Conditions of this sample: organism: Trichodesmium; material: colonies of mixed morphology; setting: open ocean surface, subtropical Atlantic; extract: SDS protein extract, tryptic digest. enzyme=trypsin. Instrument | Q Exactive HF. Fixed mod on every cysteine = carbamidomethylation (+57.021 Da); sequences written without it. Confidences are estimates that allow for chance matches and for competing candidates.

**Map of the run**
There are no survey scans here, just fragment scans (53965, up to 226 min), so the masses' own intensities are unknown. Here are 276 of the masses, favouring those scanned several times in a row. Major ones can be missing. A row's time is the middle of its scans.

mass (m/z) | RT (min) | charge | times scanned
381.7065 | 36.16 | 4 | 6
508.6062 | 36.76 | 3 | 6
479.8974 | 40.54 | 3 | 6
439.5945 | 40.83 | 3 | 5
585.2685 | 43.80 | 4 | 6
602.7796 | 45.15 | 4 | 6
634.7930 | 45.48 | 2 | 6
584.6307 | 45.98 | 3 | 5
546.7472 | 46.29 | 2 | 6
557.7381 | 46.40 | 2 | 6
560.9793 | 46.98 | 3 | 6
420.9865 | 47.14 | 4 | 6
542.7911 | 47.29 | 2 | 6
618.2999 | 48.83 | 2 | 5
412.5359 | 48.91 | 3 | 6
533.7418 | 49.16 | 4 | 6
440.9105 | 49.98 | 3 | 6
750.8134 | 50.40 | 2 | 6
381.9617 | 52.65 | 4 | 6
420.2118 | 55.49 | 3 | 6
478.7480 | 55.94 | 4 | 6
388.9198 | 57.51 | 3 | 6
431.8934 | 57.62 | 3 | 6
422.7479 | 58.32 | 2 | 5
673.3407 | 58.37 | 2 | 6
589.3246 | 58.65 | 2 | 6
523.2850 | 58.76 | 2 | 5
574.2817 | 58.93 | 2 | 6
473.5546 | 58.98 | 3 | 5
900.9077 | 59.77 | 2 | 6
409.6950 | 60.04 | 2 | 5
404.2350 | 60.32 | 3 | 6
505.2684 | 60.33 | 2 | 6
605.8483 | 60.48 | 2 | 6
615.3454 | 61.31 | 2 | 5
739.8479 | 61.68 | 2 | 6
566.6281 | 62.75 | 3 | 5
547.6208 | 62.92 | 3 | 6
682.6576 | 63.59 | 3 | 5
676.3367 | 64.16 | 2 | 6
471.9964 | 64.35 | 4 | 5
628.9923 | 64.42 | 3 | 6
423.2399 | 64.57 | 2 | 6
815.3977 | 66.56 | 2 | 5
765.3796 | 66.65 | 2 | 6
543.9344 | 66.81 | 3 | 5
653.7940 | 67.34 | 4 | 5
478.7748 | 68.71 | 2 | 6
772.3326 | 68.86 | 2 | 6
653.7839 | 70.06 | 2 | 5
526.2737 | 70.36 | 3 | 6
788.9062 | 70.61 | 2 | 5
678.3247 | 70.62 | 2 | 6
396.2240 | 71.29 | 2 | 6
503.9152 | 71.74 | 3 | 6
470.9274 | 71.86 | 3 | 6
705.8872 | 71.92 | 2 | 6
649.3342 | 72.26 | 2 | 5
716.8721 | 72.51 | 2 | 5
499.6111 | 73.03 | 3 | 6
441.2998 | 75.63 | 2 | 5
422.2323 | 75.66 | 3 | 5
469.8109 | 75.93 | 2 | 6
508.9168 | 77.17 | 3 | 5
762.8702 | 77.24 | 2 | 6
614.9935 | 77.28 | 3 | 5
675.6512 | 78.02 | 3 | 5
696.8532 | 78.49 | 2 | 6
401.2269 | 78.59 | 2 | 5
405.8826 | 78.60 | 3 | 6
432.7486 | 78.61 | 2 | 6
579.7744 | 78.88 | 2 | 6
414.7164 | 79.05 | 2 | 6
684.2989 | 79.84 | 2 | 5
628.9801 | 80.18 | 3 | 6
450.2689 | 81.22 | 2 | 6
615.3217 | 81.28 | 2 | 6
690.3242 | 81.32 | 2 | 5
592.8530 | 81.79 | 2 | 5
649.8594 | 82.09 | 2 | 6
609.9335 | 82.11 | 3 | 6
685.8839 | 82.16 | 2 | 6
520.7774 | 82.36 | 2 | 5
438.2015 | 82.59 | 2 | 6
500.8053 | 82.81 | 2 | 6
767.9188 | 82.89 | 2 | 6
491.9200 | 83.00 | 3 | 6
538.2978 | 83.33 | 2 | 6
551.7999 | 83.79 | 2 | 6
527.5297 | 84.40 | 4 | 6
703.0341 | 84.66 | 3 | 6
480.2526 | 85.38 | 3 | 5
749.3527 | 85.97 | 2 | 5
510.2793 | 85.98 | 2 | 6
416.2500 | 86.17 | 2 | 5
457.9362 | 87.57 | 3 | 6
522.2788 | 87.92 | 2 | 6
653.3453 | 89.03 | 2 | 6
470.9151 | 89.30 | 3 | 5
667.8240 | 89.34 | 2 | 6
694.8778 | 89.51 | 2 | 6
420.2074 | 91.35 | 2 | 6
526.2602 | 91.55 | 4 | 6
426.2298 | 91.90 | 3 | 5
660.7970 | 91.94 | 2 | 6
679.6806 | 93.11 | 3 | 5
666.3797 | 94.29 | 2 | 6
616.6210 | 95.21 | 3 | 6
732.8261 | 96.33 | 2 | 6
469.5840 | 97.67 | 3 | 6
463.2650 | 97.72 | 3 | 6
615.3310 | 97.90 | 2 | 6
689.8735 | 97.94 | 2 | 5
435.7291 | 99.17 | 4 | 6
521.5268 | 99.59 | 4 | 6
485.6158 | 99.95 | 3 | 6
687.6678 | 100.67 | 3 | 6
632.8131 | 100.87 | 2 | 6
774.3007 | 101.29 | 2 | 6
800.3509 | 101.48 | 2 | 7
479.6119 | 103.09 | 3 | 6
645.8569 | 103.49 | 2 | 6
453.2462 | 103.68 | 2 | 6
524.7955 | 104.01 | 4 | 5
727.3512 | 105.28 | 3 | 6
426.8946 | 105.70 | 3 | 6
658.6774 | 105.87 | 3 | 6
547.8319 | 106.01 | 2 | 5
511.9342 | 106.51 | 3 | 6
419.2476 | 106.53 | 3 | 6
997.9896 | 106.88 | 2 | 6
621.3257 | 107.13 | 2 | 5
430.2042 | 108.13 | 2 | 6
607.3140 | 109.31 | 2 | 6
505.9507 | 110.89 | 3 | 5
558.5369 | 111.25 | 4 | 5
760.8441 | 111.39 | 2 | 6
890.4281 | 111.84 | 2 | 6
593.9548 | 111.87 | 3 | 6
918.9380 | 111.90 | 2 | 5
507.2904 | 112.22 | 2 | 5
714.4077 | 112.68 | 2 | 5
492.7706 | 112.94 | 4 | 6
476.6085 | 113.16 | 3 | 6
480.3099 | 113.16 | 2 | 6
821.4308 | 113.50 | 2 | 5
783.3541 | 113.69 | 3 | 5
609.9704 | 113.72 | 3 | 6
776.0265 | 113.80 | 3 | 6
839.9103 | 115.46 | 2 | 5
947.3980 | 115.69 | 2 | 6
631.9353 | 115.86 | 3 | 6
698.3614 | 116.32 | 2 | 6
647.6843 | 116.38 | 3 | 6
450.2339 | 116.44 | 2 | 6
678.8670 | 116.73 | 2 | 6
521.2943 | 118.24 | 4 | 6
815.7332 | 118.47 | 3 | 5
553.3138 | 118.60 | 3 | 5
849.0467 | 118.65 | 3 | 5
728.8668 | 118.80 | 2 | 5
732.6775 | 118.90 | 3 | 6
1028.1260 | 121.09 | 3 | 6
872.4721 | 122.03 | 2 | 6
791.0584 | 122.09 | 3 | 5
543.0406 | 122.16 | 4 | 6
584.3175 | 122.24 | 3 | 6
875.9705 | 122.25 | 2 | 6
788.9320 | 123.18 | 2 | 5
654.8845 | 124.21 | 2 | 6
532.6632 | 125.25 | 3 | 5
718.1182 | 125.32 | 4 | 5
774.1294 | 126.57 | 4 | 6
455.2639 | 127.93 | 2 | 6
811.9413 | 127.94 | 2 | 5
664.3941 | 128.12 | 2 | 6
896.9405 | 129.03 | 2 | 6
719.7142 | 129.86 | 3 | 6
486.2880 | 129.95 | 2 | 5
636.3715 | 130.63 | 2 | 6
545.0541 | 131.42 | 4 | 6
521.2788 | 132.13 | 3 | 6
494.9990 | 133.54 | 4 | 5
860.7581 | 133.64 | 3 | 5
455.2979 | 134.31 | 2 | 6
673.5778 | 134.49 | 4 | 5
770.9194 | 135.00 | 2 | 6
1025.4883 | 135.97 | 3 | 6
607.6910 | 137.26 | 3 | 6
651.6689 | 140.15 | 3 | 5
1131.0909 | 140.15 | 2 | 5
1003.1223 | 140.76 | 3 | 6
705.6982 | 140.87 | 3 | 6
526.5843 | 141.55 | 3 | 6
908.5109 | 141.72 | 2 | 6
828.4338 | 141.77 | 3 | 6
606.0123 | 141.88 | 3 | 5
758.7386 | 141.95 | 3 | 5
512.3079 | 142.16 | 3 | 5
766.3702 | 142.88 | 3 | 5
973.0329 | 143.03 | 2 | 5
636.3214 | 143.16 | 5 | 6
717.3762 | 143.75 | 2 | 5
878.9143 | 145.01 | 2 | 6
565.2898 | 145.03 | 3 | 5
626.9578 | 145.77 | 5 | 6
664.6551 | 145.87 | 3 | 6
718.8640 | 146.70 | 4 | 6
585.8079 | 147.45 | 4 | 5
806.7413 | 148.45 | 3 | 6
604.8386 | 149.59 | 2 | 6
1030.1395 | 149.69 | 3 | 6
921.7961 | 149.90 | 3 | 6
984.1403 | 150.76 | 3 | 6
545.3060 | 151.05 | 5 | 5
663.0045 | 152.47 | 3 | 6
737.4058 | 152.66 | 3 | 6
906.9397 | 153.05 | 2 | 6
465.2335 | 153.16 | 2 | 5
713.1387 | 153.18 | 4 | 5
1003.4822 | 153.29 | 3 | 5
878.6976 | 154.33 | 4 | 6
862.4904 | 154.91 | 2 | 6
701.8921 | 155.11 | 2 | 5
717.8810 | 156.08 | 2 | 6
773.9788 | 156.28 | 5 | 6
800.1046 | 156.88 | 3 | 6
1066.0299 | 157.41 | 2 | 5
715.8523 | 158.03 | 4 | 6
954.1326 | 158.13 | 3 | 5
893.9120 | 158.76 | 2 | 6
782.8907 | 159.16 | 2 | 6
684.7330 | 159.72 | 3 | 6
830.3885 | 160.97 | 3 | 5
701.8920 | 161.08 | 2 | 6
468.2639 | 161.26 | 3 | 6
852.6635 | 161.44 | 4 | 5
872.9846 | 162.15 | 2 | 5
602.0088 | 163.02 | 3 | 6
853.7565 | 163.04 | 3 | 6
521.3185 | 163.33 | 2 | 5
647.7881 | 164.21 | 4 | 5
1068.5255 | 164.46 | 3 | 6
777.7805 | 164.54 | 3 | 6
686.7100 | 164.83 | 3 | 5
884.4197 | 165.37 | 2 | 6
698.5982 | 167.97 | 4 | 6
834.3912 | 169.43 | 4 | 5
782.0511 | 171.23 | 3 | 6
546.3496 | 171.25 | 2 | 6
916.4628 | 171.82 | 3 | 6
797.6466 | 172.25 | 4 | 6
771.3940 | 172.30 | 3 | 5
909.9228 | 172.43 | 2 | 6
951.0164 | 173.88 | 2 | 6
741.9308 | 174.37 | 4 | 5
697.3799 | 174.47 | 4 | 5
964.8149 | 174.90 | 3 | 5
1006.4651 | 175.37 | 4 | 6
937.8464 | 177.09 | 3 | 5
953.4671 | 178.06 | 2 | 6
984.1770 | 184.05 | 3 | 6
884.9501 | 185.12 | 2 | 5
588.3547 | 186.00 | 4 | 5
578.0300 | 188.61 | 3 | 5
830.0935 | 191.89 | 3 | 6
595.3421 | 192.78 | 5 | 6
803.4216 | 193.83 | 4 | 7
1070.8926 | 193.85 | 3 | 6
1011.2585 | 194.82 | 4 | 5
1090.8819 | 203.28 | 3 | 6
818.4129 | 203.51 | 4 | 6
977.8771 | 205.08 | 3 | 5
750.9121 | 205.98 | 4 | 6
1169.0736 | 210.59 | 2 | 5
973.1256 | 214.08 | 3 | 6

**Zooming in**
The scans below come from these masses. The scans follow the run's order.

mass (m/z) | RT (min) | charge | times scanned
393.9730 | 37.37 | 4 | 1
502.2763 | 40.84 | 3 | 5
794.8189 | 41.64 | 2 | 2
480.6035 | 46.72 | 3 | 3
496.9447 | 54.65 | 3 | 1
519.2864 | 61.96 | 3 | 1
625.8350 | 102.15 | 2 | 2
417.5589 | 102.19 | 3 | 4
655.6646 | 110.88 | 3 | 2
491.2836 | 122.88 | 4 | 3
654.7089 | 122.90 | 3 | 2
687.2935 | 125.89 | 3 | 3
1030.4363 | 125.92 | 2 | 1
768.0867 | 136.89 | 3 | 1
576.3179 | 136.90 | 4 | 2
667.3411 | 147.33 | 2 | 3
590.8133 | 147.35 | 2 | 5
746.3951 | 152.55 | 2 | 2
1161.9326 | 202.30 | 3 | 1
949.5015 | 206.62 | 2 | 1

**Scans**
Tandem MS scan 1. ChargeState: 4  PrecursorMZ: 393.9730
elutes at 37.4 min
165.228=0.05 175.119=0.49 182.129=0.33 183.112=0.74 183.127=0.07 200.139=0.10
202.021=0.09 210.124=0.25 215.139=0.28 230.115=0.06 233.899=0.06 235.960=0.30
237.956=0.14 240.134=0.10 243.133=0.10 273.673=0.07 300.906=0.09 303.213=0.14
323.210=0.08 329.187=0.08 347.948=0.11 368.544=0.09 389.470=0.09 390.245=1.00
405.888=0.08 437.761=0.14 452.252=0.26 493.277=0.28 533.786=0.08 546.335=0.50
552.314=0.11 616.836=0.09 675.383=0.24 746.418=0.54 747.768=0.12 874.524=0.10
Best match: QVLETQKAEGVSKR [high, 99%]
Annotation:
mz,ion
175.119,y1
200.139,a2
210.124,b2-H2O
215.139,internal LE-CO
230.115,internal TQ
243.133,internal LE
273.673,y5 2+
303.213,y2
323.210,b3-H2O
329.187,y6-H2O 2+
368.544,y10 3+
389.470,parent-H2O 4+
390.245,y3
437.761,y8 2+
452.252,b4-H2O
493.277,y9-NH3 2+
533.786,b10-H2O 2+
546.335,y5
552.314,y10 2+
616.836,y11 2+
675.383,y6
746.418,y7
874.524,y8

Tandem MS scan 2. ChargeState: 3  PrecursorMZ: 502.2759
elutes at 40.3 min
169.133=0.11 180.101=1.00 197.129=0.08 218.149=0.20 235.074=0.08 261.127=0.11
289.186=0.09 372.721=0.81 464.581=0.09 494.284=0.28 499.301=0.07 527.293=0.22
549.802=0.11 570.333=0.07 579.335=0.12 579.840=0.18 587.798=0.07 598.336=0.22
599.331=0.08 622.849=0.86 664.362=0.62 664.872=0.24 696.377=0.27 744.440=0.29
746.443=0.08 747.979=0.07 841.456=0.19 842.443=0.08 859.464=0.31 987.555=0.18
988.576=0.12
Best match: IM[Oxidation]SGIKEERVGAAK [high, 99%]
Annotation:
mz,ion
197.129,b2-CH4SO
218.149,y2
261.127,b2
289.186,y3
464.581,y13 3+
494.284,y9 2+
570.333,y11-H2O 2+
579.335,y11 2+
622.849,y12 2+
696.377,y13 2+
841.456,y8-H2O
842.443,y8-NH3
859.464,y8
987.555,y9

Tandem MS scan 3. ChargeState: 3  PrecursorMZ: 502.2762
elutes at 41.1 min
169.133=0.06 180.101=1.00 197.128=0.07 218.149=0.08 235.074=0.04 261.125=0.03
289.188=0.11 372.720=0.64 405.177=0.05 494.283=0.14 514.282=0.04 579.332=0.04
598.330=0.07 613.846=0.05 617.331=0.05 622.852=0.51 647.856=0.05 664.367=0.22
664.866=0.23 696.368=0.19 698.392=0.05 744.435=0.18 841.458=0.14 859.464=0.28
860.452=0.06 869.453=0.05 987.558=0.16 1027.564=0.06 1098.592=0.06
Same precursor as scan 2. The peaks in common include that scan's y2, y3, y8, y9, y9 2+, y11 2+, y12 2+ and y13 2+.
Best match: IM[Oxidation]SGIKEERVGAAK [high, 99%]
Annotation:
mz,ion
197.128,b2-CH4SO
218.149,y2
261.125,b2
289.188,y3
405.177,b4
494.283,y9 2+
579.332,y11 2+
613.846,y12-H2O 2+
622.852,y12 2+
664.367,y13-CH4SO 2+
664.866,y13-CH4SO 2+ iso1
696.368,y13 2+
841.458,y8-H2O
859.464,y8
987.558,y9

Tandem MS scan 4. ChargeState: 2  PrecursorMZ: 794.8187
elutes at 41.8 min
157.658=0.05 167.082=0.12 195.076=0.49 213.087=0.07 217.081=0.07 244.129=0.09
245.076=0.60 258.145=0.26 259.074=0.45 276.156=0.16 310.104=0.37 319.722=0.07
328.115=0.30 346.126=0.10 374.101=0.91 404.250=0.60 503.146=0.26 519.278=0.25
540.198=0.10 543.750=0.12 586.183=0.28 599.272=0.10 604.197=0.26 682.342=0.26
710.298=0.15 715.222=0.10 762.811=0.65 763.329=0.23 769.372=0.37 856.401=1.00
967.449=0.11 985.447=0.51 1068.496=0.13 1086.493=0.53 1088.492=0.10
Best match: [Gln->pyro-Glu]-QM[Oxidation]EETDSSYDKEK [high, 99%]
Annotation:
mz,ion
195.076,b2-CH4SO
258.145,y2-H2O
259.074,b2
276.156,y2
328.115,internal ETD-H2O
346.126,internal ETD
404.250,y3
519.278,y4
682.342,y5
715.222,b6-H2O
769.372,y6
856.401,y7

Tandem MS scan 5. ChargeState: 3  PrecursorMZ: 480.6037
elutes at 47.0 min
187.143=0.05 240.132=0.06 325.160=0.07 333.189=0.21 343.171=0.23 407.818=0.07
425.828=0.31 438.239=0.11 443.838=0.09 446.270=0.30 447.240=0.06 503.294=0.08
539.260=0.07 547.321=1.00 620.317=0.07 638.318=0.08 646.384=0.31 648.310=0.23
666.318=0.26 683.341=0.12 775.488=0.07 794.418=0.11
Best match: EGRPPEKVTLTGR [high, 99%]
Annotation:
mz,ion
325.160,b3-H2O
333.189,y3
343.171,b3
438.239,b8-H2O 2+
446.270,y4
447.240,b8 2+
547.321,y5
646.384,y6
648.310,b6-H2O
666.318,b6
794.418,b7

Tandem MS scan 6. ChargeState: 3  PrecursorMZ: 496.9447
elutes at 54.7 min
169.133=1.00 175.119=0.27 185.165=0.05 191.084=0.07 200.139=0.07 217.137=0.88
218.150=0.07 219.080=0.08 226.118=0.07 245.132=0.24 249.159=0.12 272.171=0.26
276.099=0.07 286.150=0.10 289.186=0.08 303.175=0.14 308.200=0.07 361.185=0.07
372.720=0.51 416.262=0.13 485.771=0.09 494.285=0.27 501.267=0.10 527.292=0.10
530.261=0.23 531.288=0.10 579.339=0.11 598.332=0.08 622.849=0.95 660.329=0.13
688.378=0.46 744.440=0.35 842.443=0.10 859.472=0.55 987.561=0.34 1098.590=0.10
Compared with scan 2, the neutral mass is about 15.99 Da lighter. The peaks in common include scan 2's y2, y3, y8, y9, y9 2+, y11 2+ and y12 2+. Moved by the same mass, divided by the ion's charge: scan 2's b2 to 245.132, y13 2+ to 688.378.
Best match: IMSGIKEERVGAAK [high, 99%]
Annotation:
mz,ion
191.084,internal MS-CO
200.139,y2-H2O
217.137,a2
218.150,y2
219.080,internal MS
245.132,b2
286.150,internal ER
289.186,y3
485.771,y9-NH3 2+
494.285,y9 2+
579.339,y11 2+
622.849,y12 2+
688.378,y13 2+
842.443,y8-NH3
859.472,y8
987.561,y9

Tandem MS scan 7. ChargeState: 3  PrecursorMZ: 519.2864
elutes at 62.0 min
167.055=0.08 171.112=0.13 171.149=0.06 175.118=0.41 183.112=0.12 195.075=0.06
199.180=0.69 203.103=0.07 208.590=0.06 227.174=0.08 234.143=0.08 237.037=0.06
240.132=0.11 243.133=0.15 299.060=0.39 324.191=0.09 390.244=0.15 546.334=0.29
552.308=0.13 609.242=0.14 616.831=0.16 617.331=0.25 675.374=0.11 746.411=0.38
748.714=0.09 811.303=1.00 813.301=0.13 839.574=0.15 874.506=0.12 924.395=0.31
Against scan 1, the neutral mass is about 17.03 Da lighter. Shared peaks include that scan's y1, y3, y5, y6, y7, y8, y10 2+ and y11 2+.
Best match: [Gln->pyro-Glu]-QVLETQKAEGVSKR [high, 99%]
Annotation:
mz,ion
175.118,y1
183.112,a2
324.191,b3
390.244,y3
546.334,y5
552.308,y10 2+
616.831,y11 2+
617.331,y11 2+ iso1
675.374,y6
746.411,y7
874.506,y8

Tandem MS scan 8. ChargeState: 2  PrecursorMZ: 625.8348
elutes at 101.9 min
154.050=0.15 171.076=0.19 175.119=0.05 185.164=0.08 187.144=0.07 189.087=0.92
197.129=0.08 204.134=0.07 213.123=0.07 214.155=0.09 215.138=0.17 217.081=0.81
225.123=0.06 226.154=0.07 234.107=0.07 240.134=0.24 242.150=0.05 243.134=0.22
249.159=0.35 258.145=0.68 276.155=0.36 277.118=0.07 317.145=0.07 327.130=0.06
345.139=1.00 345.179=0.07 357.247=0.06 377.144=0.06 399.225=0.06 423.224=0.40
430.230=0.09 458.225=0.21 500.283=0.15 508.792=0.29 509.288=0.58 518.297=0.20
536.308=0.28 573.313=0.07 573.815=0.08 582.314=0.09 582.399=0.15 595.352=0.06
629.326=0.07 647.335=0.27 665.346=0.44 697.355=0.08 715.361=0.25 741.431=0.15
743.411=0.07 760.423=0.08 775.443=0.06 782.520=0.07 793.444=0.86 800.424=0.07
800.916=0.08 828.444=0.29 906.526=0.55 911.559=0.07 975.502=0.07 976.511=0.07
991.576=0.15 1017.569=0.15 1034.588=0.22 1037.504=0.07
Best match: SEQIKELFEK [medium, 80%]; else SEQIKEIFEK [very low, 15%]
Annotation (first sequence):
mz,ion
189.087,a2
214.155,internal QI-CO
215.138,internal EL-CO
217.081,b2
225.123,internal EL-H2O
242.150,internal QI
243.134,internal EL
258.145,y2-H2O
276.155,y2
277.118,internal FE
317.145,a3
327.130,b3-H2O
345.139,b3
423.224,y3
430.230,a4
458.225,b4
508.792,y8-H2O 2+
509.288,y8-NH3 2+
518.297,y4-H2O
536.308,y4
573.313,y9-H2O 2+
573.815,y9-H2O 2+ iso1
582.314,y9 2+
647.335,y5-H2O
665.346,y5
697.355,b6-H2O
715.361,b6
775.443,y6-H2O
793.444,y6
828.444,b7
906.526,y7
975.502,b8
976.511,b8 iso1
1017.569,y8-NH3
1034.588,y8

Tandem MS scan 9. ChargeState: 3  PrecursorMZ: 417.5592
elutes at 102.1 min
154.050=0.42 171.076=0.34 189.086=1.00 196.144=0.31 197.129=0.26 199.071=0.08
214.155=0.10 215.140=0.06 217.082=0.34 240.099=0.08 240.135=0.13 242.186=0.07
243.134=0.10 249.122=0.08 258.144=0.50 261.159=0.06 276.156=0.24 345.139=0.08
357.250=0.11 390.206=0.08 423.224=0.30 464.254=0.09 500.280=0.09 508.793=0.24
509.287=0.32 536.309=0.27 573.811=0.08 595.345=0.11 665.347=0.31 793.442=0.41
Best match: SEQIKELFEK [medium, 80%]; else SEQIKEIFEK [very low, 15%]
Annotation (first sequence):
mz,ion
189.086,a2
199.071,b2-H2O
215.140,internal EL-CO
217.082,b2
242.186,internal IK
243.134,internal EL
258.144,y2-H2O
261.159,internal LF
276.156,y2
345.139,b3
423.224,y3
508.793,y8-H2O 2+
509.287,y8-NH3 2+
536.309,y4
573.811,y9-NH3 2+
665.347,y5
793.442,y6

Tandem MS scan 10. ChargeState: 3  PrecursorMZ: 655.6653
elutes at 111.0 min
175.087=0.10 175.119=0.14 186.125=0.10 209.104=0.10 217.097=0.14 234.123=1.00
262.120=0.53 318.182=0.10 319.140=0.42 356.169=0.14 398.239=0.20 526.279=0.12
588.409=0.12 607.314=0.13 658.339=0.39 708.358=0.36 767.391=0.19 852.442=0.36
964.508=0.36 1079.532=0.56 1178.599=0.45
Best match: NFGIFAHVDAGKTTTTER [high, 99%]
Annotation:
mz,ion
175.119,y1
186.125,internal GK
209.104,internal AH
234.123,a2
262.120,b2
318.182,internal FGI
319.140,b3
607.314,y5
658.339,y12 2+
708.358,y6
767.391,y14 2+
852.442,y16 2+
964.508,y9
1079.532,y10
1178.599,y11

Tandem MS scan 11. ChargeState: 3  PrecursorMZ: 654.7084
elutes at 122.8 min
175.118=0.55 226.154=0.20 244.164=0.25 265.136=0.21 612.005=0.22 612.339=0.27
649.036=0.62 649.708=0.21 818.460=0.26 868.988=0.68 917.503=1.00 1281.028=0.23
Best match: KPTGEILAISRIEEIHR [fairly high, 90%]
Annotation:
mz,ion
175.118,y1
226.154,b2
612.005,y16 3+
612.339,y10 2+
649.036,parent-NH3 3+
818.460,y14 2+
868.988,y15 2+
917.503,y16 2+

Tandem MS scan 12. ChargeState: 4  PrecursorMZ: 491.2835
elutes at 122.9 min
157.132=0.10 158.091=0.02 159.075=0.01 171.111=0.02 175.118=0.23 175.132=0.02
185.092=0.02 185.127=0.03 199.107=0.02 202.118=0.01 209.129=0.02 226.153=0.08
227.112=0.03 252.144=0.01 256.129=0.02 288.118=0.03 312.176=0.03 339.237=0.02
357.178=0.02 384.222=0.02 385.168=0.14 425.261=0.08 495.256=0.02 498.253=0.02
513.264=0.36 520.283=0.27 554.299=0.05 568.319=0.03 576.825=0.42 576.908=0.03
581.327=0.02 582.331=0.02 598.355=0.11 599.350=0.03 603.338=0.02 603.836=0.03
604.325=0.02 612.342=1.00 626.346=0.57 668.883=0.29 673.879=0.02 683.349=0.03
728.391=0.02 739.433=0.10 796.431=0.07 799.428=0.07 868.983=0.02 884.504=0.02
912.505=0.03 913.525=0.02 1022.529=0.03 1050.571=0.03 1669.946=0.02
Same neutral mass as scan 11, in a different charge state and at about the same time. Recurring here: scan 11's b2, y1, y10 2+ and y15 2+.
Best match: KPTGEILAISRIEEIHR [high, 99%]
Annotation:
mz,ion
157.132,internal LA-CO
158.091,y1-NH3
159.075,internal TG
171.111,internal PT-CO
175.118,y1
185.127,internal LA
199.107,internal PT
209.129,b2-NH3
226.153,b2
256.129,internal PTG
288.118,internal TGE
312.176,y2
384.222,b4
385.168,internal PTGE
425.261,y3
495.256,b5-H2O
498.253,internal PTGEI
513.264,b5
520.283,y8 2+
554.299,y4
576.825,y9 2+
598.355,a6
603.338,y10-H2O 2+
603.836,y10-NH3 2+
612.342,y10 2+
626.346,b6
668.883,y11 2+
683.349,y5
739.433,b7
796.431,y6
868.983,y15 2+
1022.529,y8-NH3

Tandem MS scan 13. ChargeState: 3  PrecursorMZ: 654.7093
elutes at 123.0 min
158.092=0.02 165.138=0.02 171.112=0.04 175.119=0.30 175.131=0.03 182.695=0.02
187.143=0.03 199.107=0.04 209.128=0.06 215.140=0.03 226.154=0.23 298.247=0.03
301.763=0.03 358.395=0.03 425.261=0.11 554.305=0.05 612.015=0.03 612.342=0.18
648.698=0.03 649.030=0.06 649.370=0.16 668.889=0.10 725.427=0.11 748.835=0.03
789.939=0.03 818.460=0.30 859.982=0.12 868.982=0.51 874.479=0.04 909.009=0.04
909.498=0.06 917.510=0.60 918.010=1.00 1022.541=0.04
Same neutral mass as scan 12, in a different charge state and at about the same time. Shared peaks include that scan's b2, y1, y3, y4, y10 2+, y11 2+ and y15 2+.
Best match: KPTGEILAISRIEEIHR [high, 99%]
Annotation:
mz,ion
158.092,y1-NH3
171.112,internal PT-CO
175.119,y1
199.107,internal PT
209.128,b2-NH3
226.154,b2
425.261,y3
554.305,y4
612.342,y10 2+
648.698,parent-H2O 3+
649.030,parent-NH3 3+
668.889,y11 2+
725.427,y12 2+
818.460,y14 2+
859.982,y15-H2O 2+
868.982,y15 2+
917.510,y16 2+
918.010,y16 2+ iso1
1022.541,y8-NH3

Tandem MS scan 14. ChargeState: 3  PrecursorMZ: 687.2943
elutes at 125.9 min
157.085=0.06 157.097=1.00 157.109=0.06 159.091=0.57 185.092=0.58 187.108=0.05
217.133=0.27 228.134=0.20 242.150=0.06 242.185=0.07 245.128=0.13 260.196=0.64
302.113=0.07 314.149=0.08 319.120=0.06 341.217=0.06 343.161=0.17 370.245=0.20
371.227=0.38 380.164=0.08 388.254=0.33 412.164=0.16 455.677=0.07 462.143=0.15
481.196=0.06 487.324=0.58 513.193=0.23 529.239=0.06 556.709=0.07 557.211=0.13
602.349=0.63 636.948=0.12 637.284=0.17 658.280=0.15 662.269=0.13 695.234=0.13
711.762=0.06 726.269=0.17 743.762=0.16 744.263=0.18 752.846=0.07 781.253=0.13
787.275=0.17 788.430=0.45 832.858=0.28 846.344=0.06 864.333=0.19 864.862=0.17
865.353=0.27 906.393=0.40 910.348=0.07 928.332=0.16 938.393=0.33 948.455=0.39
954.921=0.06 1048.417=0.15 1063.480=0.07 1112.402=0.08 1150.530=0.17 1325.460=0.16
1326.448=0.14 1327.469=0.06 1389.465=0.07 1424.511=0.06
Best match: SPFCRM[Oxidation]DSDCWDVQLK [high, 99%]
Annotation:
mz,ion
157.097,a2
159.091,immonium W
185.092,b2
217.133,internal PF-CO
228.134,internal VQ
242.150,internal QL
242.185,y2-H2O
245.128,internal PF
260.196,y2
302.113,internal WD
314.149,b3-H2O
341.217,internal VQL
343.161,internal DVQ
370.245,y3-H2O
371.227,y3-NH3
388.254,y3
455.677,b7 2+
462.143,internal DCW
487.324,y4
529.239,internal WDVQ
556.709,b9 2+
602.349,y5
658.280,y15 3+
787.275,b12 2+
788.430,y6
832.858,y13-CH4SO 2+
864.862,y13 2+
906.393,y14-CH4SO 2+
910.348,b7
938.393,y14 2+
948.455,y7
1048.417,b9-CH4SO
1063.480,y8
1112.402,b9
1150.530,y9

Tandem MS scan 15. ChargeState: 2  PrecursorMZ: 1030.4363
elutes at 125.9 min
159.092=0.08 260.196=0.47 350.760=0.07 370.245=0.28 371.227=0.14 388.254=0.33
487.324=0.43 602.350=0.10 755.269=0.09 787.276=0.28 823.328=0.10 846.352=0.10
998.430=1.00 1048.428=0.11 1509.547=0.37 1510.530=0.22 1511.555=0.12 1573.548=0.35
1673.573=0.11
Same neutral mass as scan 14, in a different charge state and at about the same time. Shared peaks include scan 14's b12 2+, y2, y3, y4 and y5.
Best match: SPFCRM[Oxidation]DSDCWDVQLK [fairly high, 90%]
Annotation:
mz,ion
159.092,immonium W
260.196,y2
370.245,y3-H2O
371.227,y3-NH3
388.254,y3
487.324,y4
602.350,y5
787.276,b12 2+
846.352,b7-CH4SO
998.430,parent-CH4SO 2+
1509.547,b12-CH4SO
1573.548,b12

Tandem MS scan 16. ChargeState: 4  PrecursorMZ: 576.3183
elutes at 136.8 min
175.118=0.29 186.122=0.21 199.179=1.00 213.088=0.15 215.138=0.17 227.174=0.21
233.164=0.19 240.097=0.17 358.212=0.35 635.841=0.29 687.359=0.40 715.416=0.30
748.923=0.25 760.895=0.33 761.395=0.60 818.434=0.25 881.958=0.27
Best match: IIQGKELSYNNLVDLEAARR [low, 45%]; else ILQGKELSYNNLVDLEAARR [low, 45%]
Annotation (first sequence):
mz,ion
175.118,y1
186.122,internal GK
199.179,a2
227.174,b2
358.212,y6 2+
635.841,y11 2+
715.416,y6
760.895,y13 2+
761.395,y13 2+ iso1
881.958,y15 2+

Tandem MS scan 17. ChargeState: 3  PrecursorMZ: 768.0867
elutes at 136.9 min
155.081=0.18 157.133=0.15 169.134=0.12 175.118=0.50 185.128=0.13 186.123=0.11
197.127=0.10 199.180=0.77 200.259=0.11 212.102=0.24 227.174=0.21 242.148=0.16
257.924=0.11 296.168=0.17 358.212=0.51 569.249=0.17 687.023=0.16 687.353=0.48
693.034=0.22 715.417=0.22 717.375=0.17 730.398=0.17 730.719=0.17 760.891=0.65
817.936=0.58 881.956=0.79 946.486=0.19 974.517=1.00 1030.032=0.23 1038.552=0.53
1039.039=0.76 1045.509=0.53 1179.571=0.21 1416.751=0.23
Best match: IIQGKELSYNNLVDLEAARR [low, 45%]; else ILQGKELSYNNLVDLEAARR [low, 45%]
Annotation (first sequence):
mz,ion
175.118,y1
186.123,internal GK
199.180,a2
227.174,b2
242.148,internal IQ
358.212,y6 2+
715.417,y6
717.375,y12 2+
760.891,y13 2+
881.956,y15 2+
974.517,y17 2+
1030.032,y18-NH3 2+
1038.552,y18 2+

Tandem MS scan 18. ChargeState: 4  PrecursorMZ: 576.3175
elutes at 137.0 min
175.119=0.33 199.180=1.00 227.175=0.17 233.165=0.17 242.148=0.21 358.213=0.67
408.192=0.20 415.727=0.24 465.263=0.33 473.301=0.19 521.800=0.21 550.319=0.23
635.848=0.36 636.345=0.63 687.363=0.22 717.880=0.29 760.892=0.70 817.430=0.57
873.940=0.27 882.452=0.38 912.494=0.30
Best match: IIQGKELSYNNLVDLEAARR [low, 50%]; else ILQGKELSYNNLVDLEAARR [low, 50%]
Annotation (first sequence):
mz,ion
175.119,y1
199.180,a2
227.175,b2
242.148,internal IQ
358.213,y6 2+
415.727,y7 2+
465.263,y8 2+
473.301,y4
521.800,y9 2+
635.848,y11 2+
687.363,b12 2+
760.892,y13 2+
817.430,y14 2+
912.494,y8-NH3

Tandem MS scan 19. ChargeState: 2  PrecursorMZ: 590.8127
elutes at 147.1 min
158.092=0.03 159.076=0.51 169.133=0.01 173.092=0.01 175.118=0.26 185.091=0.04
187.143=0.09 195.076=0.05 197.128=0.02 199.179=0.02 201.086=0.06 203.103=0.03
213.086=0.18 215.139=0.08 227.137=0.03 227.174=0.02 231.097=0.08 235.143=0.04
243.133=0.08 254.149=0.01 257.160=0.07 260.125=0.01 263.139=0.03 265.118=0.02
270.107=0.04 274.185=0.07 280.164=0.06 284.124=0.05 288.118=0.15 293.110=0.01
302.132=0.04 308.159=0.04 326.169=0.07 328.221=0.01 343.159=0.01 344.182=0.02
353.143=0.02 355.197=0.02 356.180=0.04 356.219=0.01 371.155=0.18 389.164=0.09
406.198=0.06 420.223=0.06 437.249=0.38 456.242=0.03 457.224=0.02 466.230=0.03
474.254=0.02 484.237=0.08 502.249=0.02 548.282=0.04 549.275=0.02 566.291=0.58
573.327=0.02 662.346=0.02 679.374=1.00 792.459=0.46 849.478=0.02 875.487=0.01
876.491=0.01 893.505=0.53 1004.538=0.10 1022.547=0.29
Best match: no reliable match

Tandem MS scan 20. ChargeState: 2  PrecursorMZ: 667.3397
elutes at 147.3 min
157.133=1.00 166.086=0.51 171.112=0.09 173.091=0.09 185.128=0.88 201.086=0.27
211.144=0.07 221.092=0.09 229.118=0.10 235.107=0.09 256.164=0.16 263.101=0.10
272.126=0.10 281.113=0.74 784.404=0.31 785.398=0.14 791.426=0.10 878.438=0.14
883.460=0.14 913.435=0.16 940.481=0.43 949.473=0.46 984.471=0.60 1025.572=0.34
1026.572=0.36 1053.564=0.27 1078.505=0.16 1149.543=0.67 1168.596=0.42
Best match: ALAEAAREAGLDF [high, 99%]
Annotation:
mz,ion
157.133,a2
166.086,y1
171.112,internal GL
173.091,internal AE-CO
185.128,b2
201.086,internal AE
229.118,internal LD
256.164,b3
263.101,y2-H2O
272.126,internal AEA
281.113,y2
878.438,y8
883.460,b9
940.481,b10
949.473,y9
1025.572,a11
1026.572,a11 iso1
1053.564,b11
1078.505,y10
1149.543,y11
1168.596,b12

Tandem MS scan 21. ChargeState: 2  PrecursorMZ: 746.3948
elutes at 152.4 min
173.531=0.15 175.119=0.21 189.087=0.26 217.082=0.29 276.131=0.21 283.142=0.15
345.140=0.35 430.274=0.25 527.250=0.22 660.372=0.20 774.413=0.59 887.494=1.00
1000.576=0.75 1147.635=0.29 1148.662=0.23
Best match: SEQFLLNTEAALR [high, 99%]
Annotation:
mz,ion
175.119,y1
189.087,a2
217.082,b2
345.140,b3
430.274,y4
660.372,y6
774.413,y7
887.494,y8
1000.576,y9
1147.635,y10

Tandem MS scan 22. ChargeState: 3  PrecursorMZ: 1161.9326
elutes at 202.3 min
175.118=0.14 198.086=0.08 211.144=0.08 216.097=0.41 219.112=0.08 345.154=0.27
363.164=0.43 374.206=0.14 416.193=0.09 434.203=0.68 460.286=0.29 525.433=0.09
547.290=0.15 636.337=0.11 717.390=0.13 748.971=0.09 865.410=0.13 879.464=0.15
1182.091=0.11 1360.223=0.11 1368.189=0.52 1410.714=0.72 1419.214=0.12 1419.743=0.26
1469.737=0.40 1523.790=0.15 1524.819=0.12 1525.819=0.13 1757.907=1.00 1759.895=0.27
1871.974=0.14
Best match: NTFAITTPLYYVNDLPHIGSAYTTIAADTLAR [fairly high, 90%]
Annotation:
mz,ion
175.118,y1
198.086,b2-H2O
211.144,internal PL
216.097,b2
219.112,internal FA
345.154,b3-H2O
363.164,b3
374.206,internal PLY
416.193,b4-H2O
434.203,b4
460.286,y4
547.290,b5
636.337,internal PLYYV
717.390,y7
879.464,y17 2+
1368.189,y25 2+
1410.714,y14
1419.743,b26 2+
1523.790,y15
1525.819,y28 2+
1757.907,y17

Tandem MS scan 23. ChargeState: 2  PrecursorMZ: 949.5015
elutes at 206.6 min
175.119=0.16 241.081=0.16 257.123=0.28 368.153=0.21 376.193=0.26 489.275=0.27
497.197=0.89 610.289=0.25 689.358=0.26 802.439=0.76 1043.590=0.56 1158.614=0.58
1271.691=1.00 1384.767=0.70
Best match: QGAQEILDQILAEINRS [high, 99%]
Annotation:
mz,ion
257.123,b3
368.153,b4-NH3
376.193,y3
489.275,y4
497.197,b5-NH3
610.289,b6-NH3
689.358,y6
802.439,y7
1043.590,y9
1158.614,y10
1271.691,y11
1384.767,y12

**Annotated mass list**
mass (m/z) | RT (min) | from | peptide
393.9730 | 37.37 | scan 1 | QVLETQKAEGVSKR
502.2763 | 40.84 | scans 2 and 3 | IM[Oxidation]SGIKEERVGAAK
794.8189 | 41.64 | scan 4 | [Gln->pyro-Glu]-QM[Oxidation]EETDSSYDKEK
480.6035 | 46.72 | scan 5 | EGRPPEKVTLTGR
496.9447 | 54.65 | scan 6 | IMSGIKEERVGAAK
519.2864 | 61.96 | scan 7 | [Gln->pyro-Glu]-QVLETQKAEGVSKR
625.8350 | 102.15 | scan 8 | SEQIKELFEK (I or L uncertain)
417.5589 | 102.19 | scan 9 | SEQIKELFEK (I or L uncertain)
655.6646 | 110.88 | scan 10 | NFGIFAHVDAGKTTTTER
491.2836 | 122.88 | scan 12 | KPTGEILAISRIEEIHR
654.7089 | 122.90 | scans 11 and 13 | KPTGEILAISRIEEIHR
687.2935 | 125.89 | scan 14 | SPFCRM[Oxidation]DSDCWDVQLK
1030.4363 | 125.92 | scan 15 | SPFCRM[Oxidation]DSDCWDVQLK
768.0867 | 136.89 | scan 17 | IIQGKELSYNNLVDLEAARR (I or L uncertain)
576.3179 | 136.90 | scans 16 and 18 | IIQGKELSYNNLVDLEAARR (I or L uncertain)
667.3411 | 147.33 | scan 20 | ALAEAAREAGLDF
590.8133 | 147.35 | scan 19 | unknown
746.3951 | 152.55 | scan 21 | SEQFLLNTEAALR
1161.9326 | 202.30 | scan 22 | NTFAITTPLYYVNDLPHIGSAYTTIAADTLAR
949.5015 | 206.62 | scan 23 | QGAQEILDQILAEINRS